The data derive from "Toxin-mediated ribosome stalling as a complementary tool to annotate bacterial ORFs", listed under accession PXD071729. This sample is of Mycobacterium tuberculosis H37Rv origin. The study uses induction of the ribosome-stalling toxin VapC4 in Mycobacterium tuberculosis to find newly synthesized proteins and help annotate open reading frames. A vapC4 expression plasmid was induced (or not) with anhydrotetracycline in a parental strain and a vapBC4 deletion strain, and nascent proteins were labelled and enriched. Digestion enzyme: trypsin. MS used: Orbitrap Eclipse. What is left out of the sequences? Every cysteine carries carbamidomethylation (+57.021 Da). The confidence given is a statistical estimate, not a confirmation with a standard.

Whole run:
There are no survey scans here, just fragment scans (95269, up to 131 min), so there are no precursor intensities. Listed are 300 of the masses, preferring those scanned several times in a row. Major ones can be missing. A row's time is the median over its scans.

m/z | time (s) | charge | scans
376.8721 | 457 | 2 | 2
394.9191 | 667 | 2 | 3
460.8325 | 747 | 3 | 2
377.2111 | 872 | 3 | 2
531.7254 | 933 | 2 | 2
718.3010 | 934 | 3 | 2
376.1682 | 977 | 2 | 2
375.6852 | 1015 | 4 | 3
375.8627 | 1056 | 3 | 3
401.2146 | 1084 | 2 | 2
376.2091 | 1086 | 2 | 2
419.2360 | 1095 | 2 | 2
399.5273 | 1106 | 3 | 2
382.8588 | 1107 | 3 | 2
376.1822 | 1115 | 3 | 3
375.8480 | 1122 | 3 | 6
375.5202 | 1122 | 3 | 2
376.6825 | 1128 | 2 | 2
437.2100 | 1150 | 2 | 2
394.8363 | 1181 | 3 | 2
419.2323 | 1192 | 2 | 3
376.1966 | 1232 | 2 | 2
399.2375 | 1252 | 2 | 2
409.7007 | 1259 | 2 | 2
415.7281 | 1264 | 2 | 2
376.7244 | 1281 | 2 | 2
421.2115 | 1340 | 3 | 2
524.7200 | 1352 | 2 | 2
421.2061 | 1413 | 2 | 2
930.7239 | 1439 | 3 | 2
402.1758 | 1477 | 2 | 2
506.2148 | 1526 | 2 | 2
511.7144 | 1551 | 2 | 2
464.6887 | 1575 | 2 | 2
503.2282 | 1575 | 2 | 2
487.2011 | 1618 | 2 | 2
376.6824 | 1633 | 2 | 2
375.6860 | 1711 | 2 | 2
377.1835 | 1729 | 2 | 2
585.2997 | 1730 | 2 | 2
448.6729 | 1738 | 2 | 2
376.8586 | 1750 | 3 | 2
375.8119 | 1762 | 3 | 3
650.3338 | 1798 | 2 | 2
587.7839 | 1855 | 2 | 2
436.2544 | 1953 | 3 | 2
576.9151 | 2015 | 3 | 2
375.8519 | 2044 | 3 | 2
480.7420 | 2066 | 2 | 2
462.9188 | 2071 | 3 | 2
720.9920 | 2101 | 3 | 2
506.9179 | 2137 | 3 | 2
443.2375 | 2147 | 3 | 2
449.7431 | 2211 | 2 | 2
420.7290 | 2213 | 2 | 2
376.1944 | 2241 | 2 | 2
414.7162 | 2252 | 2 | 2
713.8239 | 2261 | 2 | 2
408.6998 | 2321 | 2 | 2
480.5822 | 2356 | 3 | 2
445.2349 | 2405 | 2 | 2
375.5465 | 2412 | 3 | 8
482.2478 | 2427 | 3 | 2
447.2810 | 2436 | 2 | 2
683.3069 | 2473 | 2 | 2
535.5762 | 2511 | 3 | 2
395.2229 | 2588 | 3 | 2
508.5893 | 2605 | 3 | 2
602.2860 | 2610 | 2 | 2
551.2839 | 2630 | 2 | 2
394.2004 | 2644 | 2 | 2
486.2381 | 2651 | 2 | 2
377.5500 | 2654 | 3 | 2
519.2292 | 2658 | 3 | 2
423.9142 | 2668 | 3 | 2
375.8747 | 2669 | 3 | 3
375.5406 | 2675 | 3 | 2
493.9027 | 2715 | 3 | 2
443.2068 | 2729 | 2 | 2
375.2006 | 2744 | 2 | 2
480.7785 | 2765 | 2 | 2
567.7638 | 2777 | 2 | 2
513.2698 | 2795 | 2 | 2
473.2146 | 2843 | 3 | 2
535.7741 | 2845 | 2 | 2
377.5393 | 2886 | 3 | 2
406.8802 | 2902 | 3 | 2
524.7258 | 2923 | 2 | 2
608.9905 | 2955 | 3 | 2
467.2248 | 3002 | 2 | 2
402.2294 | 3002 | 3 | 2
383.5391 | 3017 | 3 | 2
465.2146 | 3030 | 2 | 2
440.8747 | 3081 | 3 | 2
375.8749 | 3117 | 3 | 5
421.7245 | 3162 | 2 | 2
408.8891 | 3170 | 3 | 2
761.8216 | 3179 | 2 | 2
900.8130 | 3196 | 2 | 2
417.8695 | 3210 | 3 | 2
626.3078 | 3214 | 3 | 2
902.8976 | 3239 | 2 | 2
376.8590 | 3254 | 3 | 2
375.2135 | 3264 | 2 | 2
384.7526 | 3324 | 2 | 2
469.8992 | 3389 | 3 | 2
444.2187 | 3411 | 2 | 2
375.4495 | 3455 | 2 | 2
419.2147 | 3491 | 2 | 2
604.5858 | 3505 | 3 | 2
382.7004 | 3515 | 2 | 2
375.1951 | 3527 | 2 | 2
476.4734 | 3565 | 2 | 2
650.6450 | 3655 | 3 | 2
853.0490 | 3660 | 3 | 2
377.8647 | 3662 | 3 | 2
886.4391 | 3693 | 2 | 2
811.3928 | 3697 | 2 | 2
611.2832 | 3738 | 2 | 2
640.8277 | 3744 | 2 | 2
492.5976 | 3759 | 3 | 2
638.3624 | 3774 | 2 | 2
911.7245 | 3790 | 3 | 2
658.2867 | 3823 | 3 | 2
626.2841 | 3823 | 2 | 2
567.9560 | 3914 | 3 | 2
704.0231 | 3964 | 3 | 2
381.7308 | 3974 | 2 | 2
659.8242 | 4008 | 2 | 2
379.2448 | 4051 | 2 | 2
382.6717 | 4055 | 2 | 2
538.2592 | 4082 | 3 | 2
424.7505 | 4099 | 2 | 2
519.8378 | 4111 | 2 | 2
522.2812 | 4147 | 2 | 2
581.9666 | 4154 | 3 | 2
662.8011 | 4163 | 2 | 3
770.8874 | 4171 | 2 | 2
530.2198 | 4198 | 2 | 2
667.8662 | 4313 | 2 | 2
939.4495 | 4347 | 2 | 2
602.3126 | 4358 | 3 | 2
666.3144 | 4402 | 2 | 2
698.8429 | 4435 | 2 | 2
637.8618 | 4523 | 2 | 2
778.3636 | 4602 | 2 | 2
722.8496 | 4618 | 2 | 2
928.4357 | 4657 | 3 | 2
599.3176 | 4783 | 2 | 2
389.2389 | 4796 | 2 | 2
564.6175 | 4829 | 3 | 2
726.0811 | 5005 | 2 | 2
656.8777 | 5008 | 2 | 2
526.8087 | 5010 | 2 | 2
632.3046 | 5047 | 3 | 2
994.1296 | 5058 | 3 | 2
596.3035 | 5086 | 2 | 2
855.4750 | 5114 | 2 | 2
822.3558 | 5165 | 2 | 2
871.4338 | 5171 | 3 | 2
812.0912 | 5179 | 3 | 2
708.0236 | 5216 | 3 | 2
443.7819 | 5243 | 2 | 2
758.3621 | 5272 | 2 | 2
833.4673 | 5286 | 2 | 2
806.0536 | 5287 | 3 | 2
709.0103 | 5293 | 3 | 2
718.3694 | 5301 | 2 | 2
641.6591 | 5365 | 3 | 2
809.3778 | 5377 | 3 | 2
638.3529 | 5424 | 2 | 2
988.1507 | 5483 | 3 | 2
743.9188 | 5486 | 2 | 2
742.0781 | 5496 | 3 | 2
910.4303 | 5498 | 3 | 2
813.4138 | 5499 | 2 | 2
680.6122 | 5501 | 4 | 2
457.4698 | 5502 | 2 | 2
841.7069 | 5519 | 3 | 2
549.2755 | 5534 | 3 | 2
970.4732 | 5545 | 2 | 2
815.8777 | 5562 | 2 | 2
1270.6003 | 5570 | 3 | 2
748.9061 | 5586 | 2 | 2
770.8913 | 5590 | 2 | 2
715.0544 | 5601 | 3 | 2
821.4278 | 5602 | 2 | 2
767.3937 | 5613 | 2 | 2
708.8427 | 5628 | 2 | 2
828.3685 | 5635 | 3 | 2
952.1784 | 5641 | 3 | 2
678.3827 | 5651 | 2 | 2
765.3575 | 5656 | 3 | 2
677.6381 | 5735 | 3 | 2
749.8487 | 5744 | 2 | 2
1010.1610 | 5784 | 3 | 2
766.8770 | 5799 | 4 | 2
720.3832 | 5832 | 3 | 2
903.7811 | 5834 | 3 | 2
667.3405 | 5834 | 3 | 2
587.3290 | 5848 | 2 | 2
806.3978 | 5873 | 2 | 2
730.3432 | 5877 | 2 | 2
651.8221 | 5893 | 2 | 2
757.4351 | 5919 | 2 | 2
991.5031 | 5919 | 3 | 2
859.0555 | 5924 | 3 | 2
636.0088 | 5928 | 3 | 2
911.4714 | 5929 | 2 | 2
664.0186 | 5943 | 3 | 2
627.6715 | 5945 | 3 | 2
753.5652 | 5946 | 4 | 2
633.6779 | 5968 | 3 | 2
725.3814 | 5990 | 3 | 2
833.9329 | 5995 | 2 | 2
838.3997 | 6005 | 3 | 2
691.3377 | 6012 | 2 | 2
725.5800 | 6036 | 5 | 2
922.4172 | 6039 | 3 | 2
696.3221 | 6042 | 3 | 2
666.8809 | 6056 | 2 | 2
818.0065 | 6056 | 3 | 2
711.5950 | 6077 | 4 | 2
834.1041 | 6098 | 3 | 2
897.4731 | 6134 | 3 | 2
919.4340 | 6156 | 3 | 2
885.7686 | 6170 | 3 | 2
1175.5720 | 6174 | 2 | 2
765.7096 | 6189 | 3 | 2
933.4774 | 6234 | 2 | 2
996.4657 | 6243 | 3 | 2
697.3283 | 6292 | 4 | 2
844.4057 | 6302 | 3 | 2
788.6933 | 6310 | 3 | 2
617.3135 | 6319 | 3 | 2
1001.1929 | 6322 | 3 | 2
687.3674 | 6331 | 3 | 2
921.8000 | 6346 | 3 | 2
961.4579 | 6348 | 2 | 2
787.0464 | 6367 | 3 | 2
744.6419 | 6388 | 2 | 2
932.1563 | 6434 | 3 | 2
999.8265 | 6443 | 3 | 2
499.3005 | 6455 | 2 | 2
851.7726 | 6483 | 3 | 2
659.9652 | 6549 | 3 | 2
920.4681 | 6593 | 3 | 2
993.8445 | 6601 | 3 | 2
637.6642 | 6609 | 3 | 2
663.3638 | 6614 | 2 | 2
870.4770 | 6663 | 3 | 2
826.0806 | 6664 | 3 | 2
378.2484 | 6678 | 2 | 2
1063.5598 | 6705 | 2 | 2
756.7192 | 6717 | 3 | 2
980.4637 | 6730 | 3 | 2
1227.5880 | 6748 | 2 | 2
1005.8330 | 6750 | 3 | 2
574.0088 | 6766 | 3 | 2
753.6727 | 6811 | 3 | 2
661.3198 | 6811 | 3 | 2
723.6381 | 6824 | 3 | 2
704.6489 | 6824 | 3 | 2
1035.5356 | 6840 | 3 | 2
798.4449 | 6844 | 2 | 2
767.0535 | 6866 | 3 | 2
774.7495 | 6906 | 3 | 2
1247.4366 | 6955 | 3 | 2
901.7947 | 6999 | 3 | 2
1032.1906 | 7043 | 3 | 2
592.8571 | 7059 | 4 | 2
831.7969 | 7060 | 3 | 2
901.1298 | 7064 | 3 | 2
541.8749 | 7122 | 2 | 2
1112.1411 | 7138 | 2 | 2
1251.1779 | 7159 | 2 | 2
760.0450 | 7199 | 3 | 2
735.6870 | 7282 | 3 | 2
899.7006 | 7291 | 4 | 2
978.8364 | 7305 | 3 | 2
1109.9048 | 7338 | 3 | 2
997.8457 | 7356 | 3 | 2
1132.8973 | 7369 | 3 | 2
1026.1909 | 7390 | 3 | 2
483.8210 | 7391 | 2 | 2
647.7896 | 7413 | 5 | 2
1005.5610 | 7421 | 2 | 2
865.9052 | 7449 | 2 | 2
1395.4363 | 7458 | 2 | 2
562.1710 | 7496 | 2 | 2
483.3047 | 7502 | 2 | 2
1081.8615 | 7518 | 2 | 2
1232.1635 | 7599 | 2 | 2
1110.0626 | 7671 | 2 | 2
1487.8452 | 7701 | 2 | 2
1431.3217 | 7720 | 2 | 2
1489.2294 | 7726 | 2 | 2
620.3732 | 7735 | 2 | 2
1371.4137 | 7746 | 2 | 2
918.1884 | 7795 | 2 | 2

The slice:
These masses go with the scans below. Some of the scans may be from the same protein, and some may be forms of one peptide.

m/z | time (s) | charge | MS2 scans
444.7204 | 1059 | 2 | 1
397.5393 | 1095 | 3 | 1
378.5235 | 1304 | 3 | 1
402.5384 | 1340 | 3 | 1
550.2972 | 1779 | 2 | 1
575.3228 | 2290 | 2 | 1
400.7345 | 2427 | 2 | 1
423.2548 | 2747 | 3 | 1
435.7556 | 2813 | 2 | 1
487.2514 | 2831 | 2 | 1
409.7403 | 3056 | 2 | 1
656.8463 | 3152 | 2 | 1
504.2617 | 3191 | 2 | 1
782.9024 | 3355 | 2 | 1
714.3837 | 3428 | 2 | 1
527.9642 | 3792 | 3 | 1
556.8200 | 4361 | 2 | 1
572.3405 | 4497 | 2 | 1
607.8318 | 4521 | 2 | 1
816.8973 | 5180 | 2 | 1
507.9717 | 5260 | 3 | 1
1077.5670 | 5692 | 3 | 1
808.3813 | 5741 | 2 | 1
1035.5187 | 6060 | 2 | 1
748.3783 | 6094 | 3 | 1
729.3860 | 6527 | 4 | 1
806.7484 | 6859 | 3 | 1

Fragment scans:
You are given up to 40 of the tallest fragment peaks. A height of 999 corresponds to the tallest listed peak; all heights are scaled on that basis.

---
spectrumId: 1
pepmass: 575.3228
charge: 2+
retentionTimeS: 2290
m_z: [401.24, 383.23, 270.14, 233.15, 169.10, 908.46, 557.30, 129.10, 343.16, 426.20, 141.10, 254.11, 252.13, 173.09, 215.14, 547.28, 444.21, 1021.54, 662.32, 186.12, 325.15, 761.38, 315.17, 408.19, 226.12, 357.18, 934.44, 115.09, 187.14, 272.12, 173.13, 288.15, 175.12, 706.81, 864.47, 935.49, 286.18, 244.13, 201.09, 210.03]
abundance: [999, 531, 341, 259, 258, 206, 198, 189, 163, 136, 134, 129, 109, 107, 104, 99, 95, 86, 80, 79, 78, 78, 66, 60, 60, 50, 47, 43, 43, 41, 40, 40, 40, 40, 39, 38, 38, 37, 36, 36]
Assignment: KLFVTNNASR (prob. 90%)
Protein: D-glycerol 3-phosphate phosphatase (Rv1692, O33194)
Annotation:
175.12,y1
662.32,y6
761.38,y7
908.46,y8
1021.54,y9

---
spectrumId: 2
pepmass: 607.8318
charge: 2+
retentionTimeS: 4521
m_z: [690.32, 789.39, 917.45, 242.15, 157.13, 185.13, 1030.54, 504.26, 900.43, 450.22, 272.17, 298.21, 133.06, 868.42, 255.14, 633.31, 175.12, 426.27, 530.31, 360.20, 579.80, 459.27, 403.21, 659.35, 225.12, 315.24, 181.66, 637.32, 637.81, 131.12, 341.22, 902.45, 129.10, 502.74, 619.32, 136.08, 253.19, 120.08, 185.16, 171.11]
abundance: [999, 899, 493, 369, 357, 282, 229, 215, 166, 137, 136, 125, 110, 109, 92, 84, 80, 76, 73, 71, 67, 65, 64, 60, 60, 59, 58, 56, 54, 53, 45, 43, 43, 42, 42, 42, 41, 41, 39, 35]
Assignment: ALLQVGETMPR (prob. 99%)
Protein: Monoacylglycerol lipase (Rv0183, O07427)
Annotation:
157.13,a2
175.12,y1
185.13,b2
242.15,int(LQ)
255.14,y2-NH3
272.17,y2
298.21,b3
341.22,int(LQV)
403.21,y3
426.27,b4
450.22,y8-H2O 2+
504.26,y4
633.31,y5
690.32,y6
789.39,y7
900.43,y8-NH3
917.45,y8
1030.54,y9

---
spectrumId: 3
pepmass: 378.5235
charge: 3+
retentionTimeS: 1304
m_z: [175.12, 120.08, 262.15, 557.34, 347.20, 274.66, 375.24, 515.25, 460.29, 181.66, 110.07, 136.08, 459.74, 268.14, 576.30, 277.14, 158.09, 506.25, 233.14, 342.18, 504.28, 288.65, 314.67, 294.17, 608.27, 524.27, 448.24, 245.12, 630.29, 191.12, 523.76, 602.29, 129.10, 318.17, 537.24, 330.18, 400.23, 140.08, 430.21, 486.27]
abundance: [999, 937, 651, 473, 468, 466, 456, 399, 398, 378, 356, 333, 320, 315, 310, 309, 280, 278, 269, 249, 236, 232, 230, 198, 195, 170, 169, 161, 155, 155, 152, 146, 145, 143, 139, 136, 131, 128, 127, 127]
Assignment: SQREEELSR (prob. 99%)
Protein: Sensor-like histidine kinase SenX3 (senX3, P9WGK5)
Annotation:
158.09,y1-NH3
175.12,y1
245.12,y2-NH3
262.15,y2
375.24,y3
459.74,y7 2+
486.27,y4-H2O
504.28,y4
515.25,y8-NH3 2+
523.76,y8 2+
524.27,y8 2+ isotope
602.29,a5
630.29,b5

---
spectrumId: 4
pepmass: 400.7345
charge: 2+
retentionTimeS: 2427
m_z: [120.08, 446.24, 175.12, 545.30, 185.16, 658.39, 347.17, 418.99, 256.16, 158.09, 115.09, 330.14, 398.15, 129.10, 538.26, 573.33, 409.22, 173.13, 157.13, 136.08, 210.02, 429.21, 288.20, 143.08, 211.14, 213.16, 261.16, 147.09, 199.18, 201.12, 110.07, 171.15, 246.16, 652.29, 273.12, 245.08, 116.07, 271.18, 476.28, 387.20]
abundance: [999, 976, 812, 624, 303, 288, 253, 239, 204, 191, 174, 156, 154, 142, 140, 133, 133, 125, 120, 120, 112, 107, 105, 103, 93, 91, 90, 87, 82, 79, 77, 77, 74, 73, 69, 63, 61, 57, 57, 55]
Assignment: AALVVGDR (prob. 99%)
Protein: D-glycerol 3-phosphate phosphatase (Rv1692, O33194)
Annotation:
115.09,a2
143.08,b2
158.09,y1-NH3
175.12,y1
185.16,int(LV-CO)
213.16,int(LV)
256.16,b3
273.12,y2-NH3
330.14,y3-NH3
347.17,y3
429.21,y4-NH3
446.24,y4
545.30,y5
658.39,y6

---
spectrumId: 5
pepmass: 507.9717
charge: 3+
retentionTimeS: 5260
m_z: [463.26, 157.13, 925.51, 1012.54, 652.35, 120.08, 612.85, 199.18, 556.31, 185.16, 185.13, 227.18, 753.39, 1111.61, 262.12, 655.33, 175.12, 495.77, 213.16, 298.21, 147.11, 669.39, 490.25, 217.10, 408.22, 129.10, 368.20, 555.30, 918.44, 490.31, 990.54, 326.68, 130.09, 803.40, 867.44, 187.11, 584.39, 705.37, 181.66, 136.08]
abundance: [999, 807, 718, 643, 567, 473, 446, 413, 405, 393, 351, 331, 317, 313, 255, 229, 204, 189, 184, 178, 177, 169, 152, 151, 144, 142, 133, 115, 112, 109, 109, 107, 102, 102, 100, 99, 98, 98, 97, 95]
Assignment: ALILVSPEDRPALK (prob. 99%)
Protein: Small ribosomal subunit protein uS9 (rpsI, P9WH25)
Annotation:
129.10,y1-H2O
130.09,y1-NH3
147.11,y1
157.13,a2
185.13,b2
185.16,int(LV-CO)
187.11,int(VS)
199.18,int(LI-CO)
213.16,int(LV)
227.18,int(LI)
298.21,b3
463.26,y8 2+
556.31,y10 2+
584.39,y5
612.85,y11 2+
669.39,y12 2+
925.51,y8
1012.54,y9
1111.61,y10
Likely also present: FNTPFGGFK, charge 2, m/z 507.76; its peaks: b2 262.12, y4 408.22, y5 555.30, y6 652.35, y7 753.39, y8 867.44

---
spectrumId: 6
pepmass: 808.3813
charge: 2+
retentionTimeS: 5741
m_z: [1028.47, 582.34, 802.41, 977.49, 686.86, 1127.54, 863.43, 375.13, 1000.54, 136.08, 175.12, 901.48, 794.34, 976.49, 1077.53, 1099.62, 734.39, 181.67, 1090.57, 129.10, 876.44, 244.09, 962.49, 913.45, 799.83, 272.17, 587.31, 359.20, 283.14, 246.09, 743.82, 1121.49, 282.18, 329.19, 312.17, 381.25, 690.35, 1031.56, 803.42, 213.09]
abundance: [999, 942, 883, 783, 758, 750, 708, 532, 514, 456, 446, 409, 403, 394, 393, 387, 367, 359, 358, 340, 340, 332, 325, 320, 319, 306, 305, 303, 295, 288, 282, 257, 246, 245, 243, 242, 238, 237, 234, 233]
Assignment: [-17.0265]-QALGGEDVEFDLSPR (prob. 99%)
Protein: Sensor-like histidine kinase SenX3 (senX3, P9WGK5)
Annotation:
175.12,y1
272.17,y2
359.20,y3
587.31,y5
734.39,y6
863.43,y7
962.49,y8
1077.53,y9
Likely also present: AYPLAVVVPSGDALSR, charge 2, m/z 807.95; its peaks: y8 802.41, y9 901.48, y10 1000.54, y11 1099.62

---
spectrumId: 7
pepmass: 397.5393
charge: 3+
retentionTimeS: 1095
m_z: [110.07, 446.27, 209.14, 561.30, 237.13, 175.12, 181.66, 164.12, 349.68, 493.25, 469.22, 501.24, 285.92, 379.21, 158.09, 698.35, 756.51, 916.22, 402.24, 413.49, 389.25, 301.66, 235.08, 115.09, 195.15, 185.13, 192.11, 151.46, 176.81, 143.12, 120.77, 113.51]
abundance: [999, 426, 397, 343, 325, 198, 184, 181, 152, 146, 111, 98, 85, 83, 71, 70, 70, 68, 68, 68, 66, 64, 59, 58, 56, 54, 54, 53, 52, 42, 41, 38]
Assignment: HVAANHDGTIR (prob. 99%)
Protein: Sensor-like histidine kinase SenX3 (senX3, P9WGK5)
Annotation:
110.07,imm H
158.09,y1-NH3
175.12,y1
209.14,a2
237.13,b2
349.68,y6 2+
379.21,b4
389.25,y3
446.27,y4
469.22,y9-NH3 2+
493.25,b5
561.30,y5

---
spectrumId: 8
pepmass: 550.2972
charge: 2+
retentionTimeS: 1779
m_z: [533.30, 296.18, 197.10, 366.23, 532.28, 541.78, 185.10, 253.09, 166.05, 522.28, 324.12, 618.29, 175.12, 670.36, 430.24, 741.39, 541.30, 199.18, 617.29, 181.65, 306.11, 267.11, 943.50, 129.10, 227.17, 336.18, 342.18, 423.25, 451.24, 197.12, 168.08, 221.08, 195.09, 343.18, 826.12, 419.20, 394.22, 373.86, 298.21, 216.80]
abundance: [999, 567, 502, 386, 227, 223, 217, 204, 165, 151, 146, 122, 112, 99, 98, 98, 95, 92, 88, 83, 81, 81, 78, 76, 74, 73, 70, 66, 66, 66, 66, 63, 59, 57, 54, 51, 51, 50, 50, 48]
Assignment: RGEVVEAPSR (prob. 99%)
Protein: Probable transcriptional regulator (Rv1534, O08377)
Annotation:
175.12,y1
197.10,b2-NH3
342.18,y3-NH3
343.18,b3
430.24,y4
541.30,b5
541.78,parent-NH3 2+
670.36,b6
741.39,b7
943.50,y9

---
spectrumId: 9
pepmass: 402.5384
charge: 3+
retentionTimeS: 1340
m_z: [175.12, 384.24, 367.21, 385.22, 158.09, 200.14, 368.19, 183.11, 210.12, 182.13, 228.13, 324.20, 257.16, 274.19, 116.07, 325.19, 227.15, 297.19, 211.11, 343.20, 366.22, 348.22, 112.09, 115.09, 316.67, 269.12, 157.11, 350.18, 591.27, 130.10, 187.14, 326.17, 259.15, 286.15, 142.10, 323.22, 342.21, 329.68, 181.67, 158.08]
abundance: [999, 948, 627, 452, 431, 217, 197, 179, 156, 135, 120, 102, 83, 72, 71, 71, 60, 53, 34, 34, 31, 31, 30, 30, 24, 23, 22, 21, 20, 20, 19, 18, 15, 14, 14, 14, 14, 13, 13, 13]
Assignment: no confident match

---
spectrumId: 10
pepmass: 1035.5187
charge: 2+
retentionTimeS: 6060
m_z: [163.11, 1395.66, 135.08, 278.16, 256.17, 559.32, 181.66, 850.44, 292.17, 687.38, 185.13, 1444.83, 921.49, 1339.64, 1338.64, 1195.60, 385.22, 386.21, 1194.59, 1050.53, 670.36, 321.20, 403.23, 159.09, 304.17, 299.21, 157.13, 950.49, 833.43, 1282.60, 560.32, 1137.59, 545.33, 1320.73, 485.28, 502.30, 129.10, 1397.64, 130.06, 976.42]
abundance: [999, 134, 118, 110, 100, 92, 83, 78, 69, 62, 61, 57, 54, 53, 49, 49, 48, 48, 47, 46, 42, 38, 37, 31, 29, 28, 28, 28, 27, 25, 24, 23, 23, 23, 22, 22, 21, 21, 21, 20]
Assignment: AFIARDM[+15.9949]PTLDSFLHYR with an M+1 precursor (prob. 45%)
Protein: Oligoribonuclease (orn, P9WIU1), if the peptide is right
Annotation:
385.22,b4-H2O
403.23,b4
559.32,b5
1050.53,y8
1395.66,y11

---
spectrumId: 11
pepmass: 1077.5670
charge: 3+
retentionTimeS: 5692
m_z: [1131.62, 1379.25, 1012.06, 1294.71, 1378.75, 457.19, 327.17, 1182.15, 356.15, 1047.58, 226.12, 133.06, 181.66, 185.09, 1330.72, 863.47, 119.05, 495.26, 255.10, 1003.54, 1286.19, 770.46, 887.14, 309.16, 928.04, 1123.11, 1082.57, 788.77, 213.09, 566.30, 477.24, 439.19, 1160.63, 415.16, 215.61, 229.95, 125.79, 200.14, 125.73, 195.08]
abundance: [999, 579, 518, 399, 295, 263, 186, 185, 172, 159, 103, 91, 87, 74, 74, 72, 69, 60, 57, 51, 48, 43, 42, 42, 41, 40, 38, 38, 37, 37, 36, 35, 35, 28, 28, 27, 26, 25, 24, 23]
Assignment: [+42.0106]-TETTPAPQTPAAPAGPAQSFVLERPIQTVGR (prob. 60%)
Protein: Small ribosomal subunit protein uS9 (rpsI, P9WH25), if the peptide is right
Annotation:
226.12,int(PQ)
255.10,b2-H2O
309.16,int(PQT-H2O)
327.17,int(PQT)
356.15,b3-H2O
457.19,b4-H2O
495.26,int(PAPQT)
566.30,int(PQTPAA)
770.46,y7
1003.54,y19-NH3 2+
1012.06,y19 2+
1047.58,y20 2+
1123.11,y22-NH3 2+
1131.62,y22 2+
1182.15,y23 2+
1286.19,y25-NH3 2+
1294.71,y25 2+
1378.75,y27 2+
1379.25,y27 2+ isotope

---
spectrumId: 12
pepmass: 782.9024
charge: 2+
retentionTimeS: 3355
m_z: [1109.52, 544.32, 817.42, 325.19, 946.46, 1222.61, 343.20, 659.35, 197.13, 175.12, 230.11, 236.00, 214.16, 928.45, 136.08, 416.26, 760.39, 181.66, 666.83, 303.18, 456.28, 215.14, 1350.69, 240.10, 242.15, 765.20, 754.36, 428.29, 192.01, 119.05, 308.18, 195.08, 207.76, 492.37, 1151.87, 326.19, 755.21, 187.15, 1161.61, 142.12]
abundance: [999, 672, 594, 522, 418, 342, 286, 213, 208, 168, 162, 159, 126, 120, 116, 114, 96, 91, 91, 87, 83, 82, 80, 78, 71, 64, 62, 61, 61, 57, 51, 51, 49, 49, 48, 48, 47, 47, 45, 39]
Assignment: none found

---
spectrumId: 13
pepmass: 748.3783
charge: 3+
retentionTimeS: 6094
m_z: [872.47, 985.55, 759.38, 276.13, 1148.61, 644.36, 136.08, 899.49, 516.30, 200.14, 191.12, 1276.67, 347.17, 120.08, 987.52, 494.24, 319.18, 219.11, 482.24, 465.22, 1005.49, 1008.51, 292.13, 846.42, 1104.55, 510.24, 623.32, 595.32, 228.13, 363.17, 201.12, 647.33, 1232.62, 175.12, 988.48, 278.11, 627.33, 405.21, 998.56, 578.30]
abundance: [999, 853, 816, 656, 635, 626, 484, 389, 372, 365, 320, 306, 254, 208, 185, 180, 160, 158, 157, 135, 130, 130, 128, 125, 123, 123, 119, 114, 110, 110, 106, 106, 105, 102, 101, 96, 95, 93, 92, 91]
Assignment: VESFDIFAHLGGGGPSGQAGALR (prob. 60%)
Protein: Small ribosomal subunit protein uS9 (rpsI, P9WH25), if the peptide is right
Annotation:
120.08,imm F
175.12,y1
201.12,a2
Likely also present: AFGAYLIDQPLMR, charge 2, m/z 747.89; its peaks: b2 219.11, b3 276.13, b4 347.17, b5 510.24, y4 516.30, b6 623.32, y5 644.36, y6 759.38, y7 872.47, y8 985.55, y9 1148.61, y11 1276.67

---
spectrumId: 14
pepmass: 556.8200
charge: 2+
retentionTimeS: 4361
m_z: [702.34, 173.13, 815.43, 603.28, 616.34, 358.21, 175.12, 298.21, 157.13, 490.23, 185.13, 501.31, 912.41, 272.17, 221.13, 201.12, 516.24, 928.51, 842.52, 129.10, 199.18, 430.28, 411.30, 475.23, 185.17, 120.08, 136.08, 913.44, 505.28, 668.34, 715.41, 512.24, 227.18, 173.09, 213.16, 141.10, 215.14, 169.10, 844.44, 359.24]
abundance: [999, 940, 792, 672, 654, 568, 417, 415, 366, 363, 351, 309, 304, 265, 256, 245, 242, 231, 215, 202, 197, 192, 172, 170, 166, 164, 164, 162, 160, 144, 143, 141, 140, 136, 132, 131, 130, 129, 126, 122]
Compared with scan 5, the neutral mass is about 409.27 Da lighter. Shared peaks include scan 5's b2 and b3. Shifted by that mass: scan 5's y5 to 175.12 (y1 here), y8 to 516.24 (y4 here), y9 to 603.28 (y5 here), y10 to 702.34 (y6 here).
Assignment: ALILVSPEDR (prob. 99%)
Protein: Small ribosomal subunit protein uS9 (rpsI, P9WH25)
Annotation:
157.13,a2
175.12,y1
185.13,b2
298.21,b3
411.30,b4
516.24,y4
603.28,y5
702.34,y6
815.43,y7
928.51,y8

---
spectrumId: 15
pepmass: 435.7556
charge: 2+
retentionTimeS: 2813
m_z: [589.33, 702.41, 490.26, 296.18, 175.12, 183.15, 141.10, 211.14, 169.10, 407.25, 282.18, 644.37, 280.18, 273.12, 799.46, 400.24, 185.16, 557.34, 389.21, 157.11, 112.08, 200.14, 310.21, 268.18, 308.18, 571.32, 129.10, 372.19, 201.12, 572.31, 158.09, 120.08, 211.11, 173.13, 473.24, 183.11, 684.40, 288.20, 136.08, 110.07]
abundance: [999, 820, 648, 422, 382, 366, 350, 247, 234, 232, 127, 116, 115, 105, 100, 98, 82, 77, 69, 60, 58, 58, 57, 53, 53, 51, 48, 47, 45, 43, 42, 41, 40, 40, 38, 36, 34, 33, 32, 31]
Assignment: APLVTVDR (prob. 99%)
Protein: Small ribosomal subunit protein uS9 (rpsI, P9WH25)
Annotation:
141.10,a2
157.11,y1-H2O
158.09,y1-NH3
169.10,b2
173.13,int(VT-CO)
175.12,y1
183.11,int(VT-H2O)
183.15,int(PL-CO)
201.12,int(VT)
211.14,int(PL)
273.12,y2-NH3
282.18,b3
310.21,int(PLV)
372.19,y3-NH3
389.21,y3
400.24,y7 2+
473.24,y4-NH3
490.26,y4
571.32,y5-H2O
572.31,y5-NH3
589.33,y5
684.40,y6-H2O
702.41,y6
799.46,y7

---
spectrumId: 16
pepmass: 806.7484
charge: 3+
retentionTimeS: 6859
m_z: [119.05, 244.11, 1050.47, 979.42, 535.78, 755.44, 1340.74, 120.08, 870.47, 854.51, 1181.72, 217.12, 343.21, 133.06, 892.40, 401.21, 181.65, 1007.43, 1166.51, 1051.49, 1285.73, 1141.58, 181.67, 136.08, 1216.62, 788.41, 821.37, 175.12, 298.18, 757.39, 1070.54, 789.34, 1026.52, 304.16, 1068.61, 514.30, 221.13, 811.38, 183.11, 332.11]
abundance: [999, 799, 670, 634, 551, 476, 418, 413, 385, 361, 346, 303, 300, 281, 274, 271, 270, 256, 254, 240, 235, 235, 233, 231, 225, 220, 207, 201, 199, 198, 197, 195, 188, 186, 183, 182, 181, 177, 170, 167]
Assignment: TPVGAM[+15.9949]ALLAEALLASADDSETVR with an M+1 precursor (prob. 90%)
Protein: Sensor-like histidine kinase SenX3 (senX3, P9WGK5)
Annotation:
175.12,y1
298.18,b3
757.39,b8
821.37,y7
870.47,b9
892.40,y8
979.42,y9
1050.47,y10
1070.54,b11
1141.58,b12

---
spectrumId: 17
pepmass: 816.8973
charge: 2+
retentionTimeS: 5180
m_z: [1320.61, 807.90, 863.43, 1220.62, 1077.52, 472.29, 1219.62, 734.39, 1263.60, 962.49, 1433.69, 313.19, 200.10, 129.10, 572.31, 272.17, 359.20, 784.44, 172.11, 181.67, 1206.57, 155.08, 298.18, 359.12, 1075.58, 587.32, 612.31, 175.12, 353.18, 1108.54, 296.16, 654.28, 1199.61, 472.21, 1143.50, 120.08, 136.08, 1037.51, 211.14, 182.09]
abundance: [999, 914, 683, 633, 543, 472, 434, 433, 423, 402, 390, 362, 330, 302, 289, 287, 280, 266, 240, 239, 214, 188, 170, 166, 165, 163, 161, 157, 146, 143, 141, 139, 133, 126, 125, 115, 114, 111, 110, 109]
Relative to scan 6, the neutral mass is about 17.03 Da heavier. Shared peaks include that scan's y1, y2, y3, y5, y6, y7, y8 and y9.
Assignment: QALGGEDVEFDLSPR (prob. 99%)
Protein: Sensor-like histidine kinase SenX3 (senX3, P9WGK5)
Annotation:
120.08,imm F
172.11,a2
175.12,y1
182.09,b2-H2O
200.10,b2
272.17,y2
296.16,b3-NH3
298.18,int(LSP)
313.19,b3
353.18,b4-NH3
359.12,int(GGED)
359.20,y3
472.29,y4
587.32,y5
734.39,y6
807.90,parent-H2O 2+
863.43,y7
962.49,y8
1077.52,y9
1143.50,b11-H2O
1206.57,y10
1320.61,y12
1433.69,y13

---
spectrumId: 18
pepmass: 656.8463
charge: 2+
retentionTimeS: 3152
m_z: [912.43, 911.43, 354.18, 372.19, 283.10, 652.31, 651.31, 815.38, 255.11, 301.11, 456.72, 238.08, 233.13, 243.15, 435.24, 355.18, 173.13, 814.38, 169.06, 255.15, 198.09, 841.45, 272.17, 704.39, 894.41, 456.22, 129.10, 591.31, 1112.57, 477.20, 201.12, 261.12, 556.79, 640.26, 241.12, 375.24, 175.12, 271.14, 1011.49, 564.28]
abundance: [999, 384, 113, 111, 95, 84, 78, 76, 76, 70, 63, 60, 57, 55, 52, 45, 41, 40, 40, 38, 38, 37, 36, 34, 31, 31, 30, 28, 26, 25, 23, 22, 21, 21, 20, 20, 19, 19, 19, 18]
Assignment: SIAEAHLTDVTR (prob. 90%)
Protein: Conserved protein (Rv0340, O33270)
Annotation:
173.13,a2
175.12,y1
201.12,b2
375.24,y3
556.79,y10 2+
591.31,y5
704.39,y6
841.45,y7
1112.57,y10
Likely also present: EGGGVPYSEYPR, charge 2, m/z 655.80; its peaks: y2 272.17, b4 301.11, y3 435.24, y4 564.28, y5 651.31, y6 814.38, y7 911.43

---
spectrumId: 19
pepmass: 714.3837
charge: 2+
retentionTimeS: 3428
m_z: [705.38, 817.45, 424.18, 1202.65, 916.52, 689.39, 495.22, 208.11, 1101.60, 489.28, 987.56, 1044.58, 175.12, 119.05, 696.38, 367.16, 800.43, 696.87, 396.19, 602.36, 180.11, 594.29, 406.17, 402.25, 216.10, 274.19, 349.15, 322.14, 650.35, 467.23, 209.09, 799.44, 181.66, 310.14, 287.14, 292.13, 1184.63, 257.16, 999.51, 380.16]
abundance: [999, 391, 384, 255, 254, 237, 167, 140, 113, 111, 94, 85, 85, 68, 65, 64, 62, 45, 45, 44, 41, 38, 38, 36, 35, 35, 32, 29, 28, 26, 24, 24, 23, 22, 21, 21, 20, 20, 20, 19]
Assignment: QPTGGAVQSLSQVR (prob. 99%)
Protein: D-glycerol 3-phosphate phosphatase (Rv1692, O33194)
Annotation:
175.12,y1
208.11,b2-H2O
209.09,b2-NH3
216.10,int(QS)
257.16,y2-NH3
274.19,y2
287.14,int(TGGA)
310.14,b3-NH3
367.16,b4-NH3
402.25,y3
424.18,b5-NH3
489.28,y4
495.22,b6-NH3
594.29,b7-NH3
602.36,y5
650.35,y13 2+
689.39,y6
705.38,parent-H2O 2+
799.44,y7-H2O
800.43,y7-NH3
817.45,y7
916.52,y8
987.56,y9
1044.58,y10
1101.60,y11
1184.63,y12-H2O
1202.65,y12

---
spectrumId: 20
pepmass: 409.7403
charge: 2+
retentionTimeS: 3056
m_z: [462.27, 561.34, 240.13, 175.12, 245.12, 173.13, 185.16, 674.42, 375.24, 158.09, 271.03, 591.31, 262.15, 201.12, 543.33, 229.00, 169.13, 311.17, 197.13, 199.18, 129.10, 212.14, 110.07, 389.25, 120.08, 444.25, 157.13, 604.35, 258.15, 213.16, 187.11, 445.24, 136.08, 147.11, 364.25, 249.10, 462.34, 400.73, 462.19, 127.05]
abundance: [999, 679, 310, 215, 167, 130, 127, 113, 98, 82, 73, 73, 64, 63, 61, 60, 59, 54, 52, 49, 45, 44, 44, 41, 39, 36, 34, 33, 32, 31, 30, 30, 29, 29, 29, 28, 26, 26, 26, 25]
Assignment: GSLVSISR (prob. 99%)
Protein: Sensor-like histidine kinase SenX3 (senX3, P9WGK5)
Annotation:
127.05,b2-H2O
158.09,y1-NH3
173.13,int(SL-CO)
175.12,y1
185.16,int(LV-CO)
187.11,int(VS)
201.12,int(SL)
213.16,int(LV)
240.13,b3-H2O
245.12,y2-NH3
258.15,b3
262.15,y2
375.24,y3
400.73,parent-H2O 2+
444.25,y4-H2O
445.24,y4-NH3
462.27,y4
543.33,y5-H2O
561.34,y5
674.42,y6

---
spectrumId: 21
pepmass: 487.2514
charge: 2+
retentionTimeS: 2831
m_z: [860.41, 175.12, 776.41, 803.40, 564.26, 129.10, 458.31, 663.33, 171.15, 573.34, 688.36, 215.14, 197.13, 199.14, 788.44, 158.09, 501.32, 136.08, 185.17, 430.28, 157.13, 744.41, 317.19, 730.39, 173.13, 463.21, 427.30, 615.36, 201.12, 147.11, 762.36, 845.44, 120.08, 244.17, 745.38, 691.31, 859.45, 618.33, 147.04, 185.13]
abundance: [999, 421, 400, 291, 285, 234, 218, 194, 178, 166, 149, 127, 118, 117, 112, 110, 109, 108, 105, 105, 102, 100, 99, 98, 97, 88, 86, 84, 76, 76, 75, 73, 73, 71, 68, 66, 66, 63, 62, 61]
Assignment: IGDDDALVR (prob. 99%)
Protein: Probable alcohol dehydrogenase adh (adh, P9WQC3)
Annotation:
158.09,y1-NH3
175.12,y1
458.31,y4
573.34,y5
688.36,y6
803.40,y7
860.41,y8
Likely also present: ELDNALAAR, charge 2, m/z 486.76; its peaks: y3 317.19, y4 430.28, y5 501.32, y6 615.36, y7 730.39

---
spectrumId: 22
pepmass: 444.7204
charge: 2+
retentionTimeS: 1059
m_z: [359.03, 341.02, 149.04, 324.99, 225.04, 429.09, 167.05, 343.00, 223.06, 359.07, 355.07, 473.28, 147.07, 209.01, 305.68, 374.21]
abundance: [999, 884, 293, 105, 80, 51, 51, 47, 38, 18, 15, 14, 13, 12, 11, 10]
Assignment: YDHVAQR (prob. 90%)
Protein: Monoacylglycerol lipase (Rv0183, O07427)
Annotation:
305.68,y5 2+
374.21,y3
473.28,y4

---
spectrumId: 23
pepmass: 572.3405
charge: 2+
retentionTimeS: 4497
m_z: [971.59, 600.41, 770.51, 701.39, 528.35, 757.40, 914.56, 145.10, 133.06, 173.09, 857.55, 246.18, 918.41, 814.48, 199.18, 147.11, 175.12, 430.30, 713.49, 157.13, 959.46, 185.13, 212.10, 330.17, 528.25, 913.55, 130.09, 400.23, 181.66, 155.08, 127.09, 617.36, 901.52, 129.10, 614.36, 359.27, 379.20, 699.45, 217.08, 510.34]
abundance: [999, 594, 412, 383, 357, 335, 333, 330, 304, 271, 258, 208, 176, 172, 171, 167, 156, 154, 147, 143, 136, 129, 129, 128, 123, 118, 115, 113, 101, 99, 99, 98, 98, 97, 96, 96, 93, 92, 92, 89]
Assignment: ATGGSGLGLAIVK (prob. 99%)
Protein: Sensor-like histidine kinase SenX3 (senX3, P9WGK5)
Annotation:
129.10,y1-H2O
130.09,y1-NH3
145.10,a2
147.11,y1
155.08,b2-H2O
157.13,int(LA-CO)
173.09,b2
185.13,int(LA)
212.10,b3-H2O
246.18,y2
359.27,y3
430.30,y4
600.41,y6
713.49,y7
770.51,y8
857.55,y9
914.56,y10
971.59,y11
Likely also present: TDLLSTLPQR, charge 2, m/z 572.32; its peaks: y1 175.12, b2 217.08, b3 330.17, y3 400.23, y6 701.39, y7 814.48

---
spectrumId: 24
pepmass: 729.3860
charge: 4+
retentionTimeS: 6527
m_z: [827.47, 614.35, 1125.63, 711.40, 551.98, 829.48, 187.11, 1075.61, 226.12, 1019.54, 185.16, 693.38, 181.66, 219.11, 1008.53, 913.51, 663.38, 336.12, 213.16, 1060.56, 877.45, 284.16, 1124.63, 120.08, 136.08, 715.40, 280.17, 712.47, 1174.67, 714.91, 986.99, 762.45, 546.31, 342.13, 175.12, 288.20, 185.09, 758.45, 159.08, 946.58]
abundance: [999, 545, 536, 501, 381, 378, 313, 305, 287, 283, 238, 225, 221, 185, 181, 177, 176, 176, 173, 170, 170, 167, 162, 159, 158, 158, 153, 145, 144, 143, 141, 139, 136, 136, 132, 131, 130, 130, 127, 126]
Assignment: IVYDVWTPDTAPQAVVVLAHGLGEHAR (prob. 90%)
Protein: Monoacylglycerol lipase (Rv0183, O07427)
Annotation:
136.08,imm Y
175.12,y1
185.16,a2
213.16,b2
551.98,y16 3+
714.91,y14 2+
715.40,y14 2+ isotope
827.47,y16 2+
877.45,b7
913.51,y18 2+
1019.54,y20 2+
1060.56,y10

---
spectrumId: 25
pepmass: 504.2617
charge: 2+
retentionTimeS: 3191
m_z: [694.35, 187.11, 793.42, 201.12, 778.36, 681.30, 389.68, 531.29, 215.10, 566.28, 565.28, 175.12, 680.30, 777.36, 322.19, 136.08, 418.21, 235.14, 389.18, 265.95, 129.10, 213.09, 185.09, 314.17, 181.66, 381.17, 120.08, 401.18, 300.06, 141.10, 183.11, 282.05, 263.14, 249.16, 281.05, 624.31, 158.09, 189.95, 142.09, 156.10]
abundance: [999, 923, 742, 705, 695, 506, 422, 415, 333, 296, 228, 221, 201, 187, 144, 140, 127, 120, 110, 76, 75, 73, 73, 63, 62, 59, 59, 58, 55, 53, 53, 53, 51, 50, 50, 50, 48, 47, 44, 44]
Assignment: DVVYLNER (prob. 99%)
Protein: Sensor-like histidine kinase SenX3 (senX3, P9WGK5)
Annotation:
136.08,imm Y
158.09,y1-NH3
175.12,y1
187.11,a2
215.10,b2
235.14,int(VY-CO)
263.14,int(VY)
314.17,b3
401.18,y3-NH3
418.21,y3
531.29,y4
694.35,y5
793.42,y6

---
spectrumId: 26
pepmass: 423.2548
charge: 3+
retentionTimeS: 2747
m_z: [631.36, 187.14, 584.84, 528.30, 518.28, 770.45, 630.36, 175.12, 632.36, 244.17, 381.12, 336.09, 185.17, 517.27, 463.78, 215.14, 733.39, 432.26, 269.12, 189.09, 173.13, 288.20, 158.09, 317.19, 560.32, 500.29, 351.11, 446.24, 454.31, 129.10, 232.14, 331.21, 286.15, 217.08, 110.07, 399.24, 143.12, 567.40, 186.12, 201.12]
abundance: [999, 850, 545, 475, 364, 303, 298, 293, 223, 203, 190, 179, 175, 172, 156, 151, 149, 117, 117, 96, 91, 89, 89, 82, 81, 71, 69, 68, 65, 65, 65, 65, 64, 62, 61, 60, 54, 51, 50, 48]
Assignment: VLERPIQTVGR (prob. 99%)
Protein: Small ribosomal subunit protein uS9 (rpsI, P9WH25)
Annotation:
158.09,y1-NH3
175.12,y1
185.17,a2
232.14,y2
331.21,y3
399.24,int(LER)
432.26,y4
463.78,y8 2+
528.30,y9 2+
560.32,y5
584.84,y10 2+
770.45,y7

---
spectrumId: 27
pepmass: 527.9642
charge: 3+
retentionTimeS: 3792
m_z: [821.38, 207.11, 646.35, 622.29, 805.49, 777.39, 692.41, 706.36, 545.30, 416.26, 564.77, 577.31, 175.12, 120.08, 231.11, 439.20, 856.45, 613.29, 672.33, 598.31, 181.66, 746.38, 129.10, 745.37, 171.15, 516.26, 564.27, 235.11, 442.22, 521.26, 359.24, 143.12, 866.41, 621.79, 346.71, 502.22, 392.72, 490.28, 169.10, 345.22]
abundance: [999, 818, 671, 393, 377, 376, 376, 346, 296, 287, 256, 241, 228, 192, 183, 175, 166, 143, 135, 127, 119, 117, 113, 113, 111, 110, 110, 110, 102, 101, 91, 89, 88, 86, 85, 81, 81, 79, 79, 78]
Assignment: VAGKPAPALMTEAVAR (prob. 90%)
Protein: D-glycerol 3-phosphate phosphatase (Rv1692, O33194)
Annotation:
143.12,a2
175.12,y1
345.22,y3
346.71,b8 2+
416.26,y4
545.30,y5
646.35,y6
692.41,b8
777.39,y7
805.49,b9
Likely also present: SFDESMALR, charge 2, m/z 528.25; its peaks: b2 235.11, y3 359.24, y4 490.28, y5 577.31, y6 706.36, y7 821.38

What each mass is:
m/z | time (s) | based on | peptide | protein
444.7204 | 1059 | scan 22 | YDHVAQR | Rv0183
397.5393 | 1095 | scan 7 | HVAANHDGTIR | senX3
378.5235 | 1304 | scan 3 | SQREEELSR | senX3
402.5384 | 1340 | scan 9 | unlabelled | -
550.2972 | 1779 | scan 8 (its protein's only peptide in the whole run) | RGEVVEAPSR | Probable transcriptional regulator (O08377) (rests on one peptide)
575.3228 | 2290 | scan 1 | KLFVTNNASR | Rv1692
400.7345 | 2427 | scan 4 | AALVVGDR | Rv1692
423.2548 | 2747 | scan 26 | VLERPIQTVGR | rpsI
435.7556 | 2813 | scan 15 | APLVTVDR | rpsI
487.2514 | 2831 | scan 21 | IGDDDALVR | adh
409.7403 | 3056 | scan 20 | GSLVSISR | senX3
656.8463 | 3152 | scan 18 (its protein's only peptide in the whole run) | SIAEAHLTDVTR | Conserved protein (O33270) (rests on one peptide)
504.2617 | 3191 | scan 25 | DVVYLNER | senX3
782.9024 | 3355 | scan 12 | unlabelled | -
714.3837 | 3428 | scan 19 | QPTGGAVQSLSQVR | Rv1692
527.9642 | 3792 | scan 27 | VAGKPAPALMTEAVAR | Rv1692
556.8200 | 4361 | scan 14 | ALILVSPEDR | rpsI
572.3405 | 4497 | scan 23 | ATGGSGLGLAIVK | senX3
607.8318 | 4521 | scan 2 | ALLQVGETMPR | Rv0183
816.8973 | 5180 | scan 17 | QALGGEDVEFDLSPR | senX3
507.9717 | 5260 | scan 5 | ALILVSPEDRPALK | rpsI
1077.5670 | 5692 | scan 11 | [+42.0106]-TETTPAPQTPAAPAGPAQSFVLERPIQTVGR (uncertain) | rpsI, if the peptide is right
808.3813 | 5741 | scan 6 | [-17.0265]-QALGGEDVEFDLSPR | senX3
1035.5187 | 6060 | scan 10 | AFIARDM[+15.9949]PTLDSFLHYR with an M+1 precursor (only a guess) | orn, if the peptide is right
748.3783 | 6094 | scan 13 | VESFDIFAHLGGGGPSGQAGALR (uncertain) | rpsI, if the peptide is right
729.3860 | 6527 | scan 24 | IVYDVWTPDTAPQAVVVLAHGLGEHAR | Rv0183
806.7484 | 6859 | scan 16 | TPVGAM[+15.9949]ALLAEALLASADDSETVR with an M+1 precursor | senX3

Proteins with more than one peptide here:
- Scans 1, 4, 19 and 27: 4 peptides of D-glycerol 3-phosphate phosphatase (Rv1692, O33194). These scans cover residues 24-37, 40-49, 183-198 and 203-210 of its 353 residues.
- Scans 2, 22 and 24: 3 peptides of Monoacylglycerol lipase (Rv0183, O07427). These scans cover residues 18-44, 46-52 and 199-209 of its 279 residues.
- Scans 3, 6, 7, 16, 17, 20, 23 and 25: 7 peptides of Sensor-like histidine kinase SenX3 (senX3, P9WGK5). These scans cover residues 71-78, 100-114, 171-194, 291-298, 338-361 and 402-410 of its 410 residues.
- Scans 5, 14, 15 and 26: 4 peptides of Small ribosomal subunit protein uS9 (rpsI, P9WH25). These scans cover residues 22-32, 71-78 and 107-120 of its 151 residues. Scans 11 and 13 may belong here too.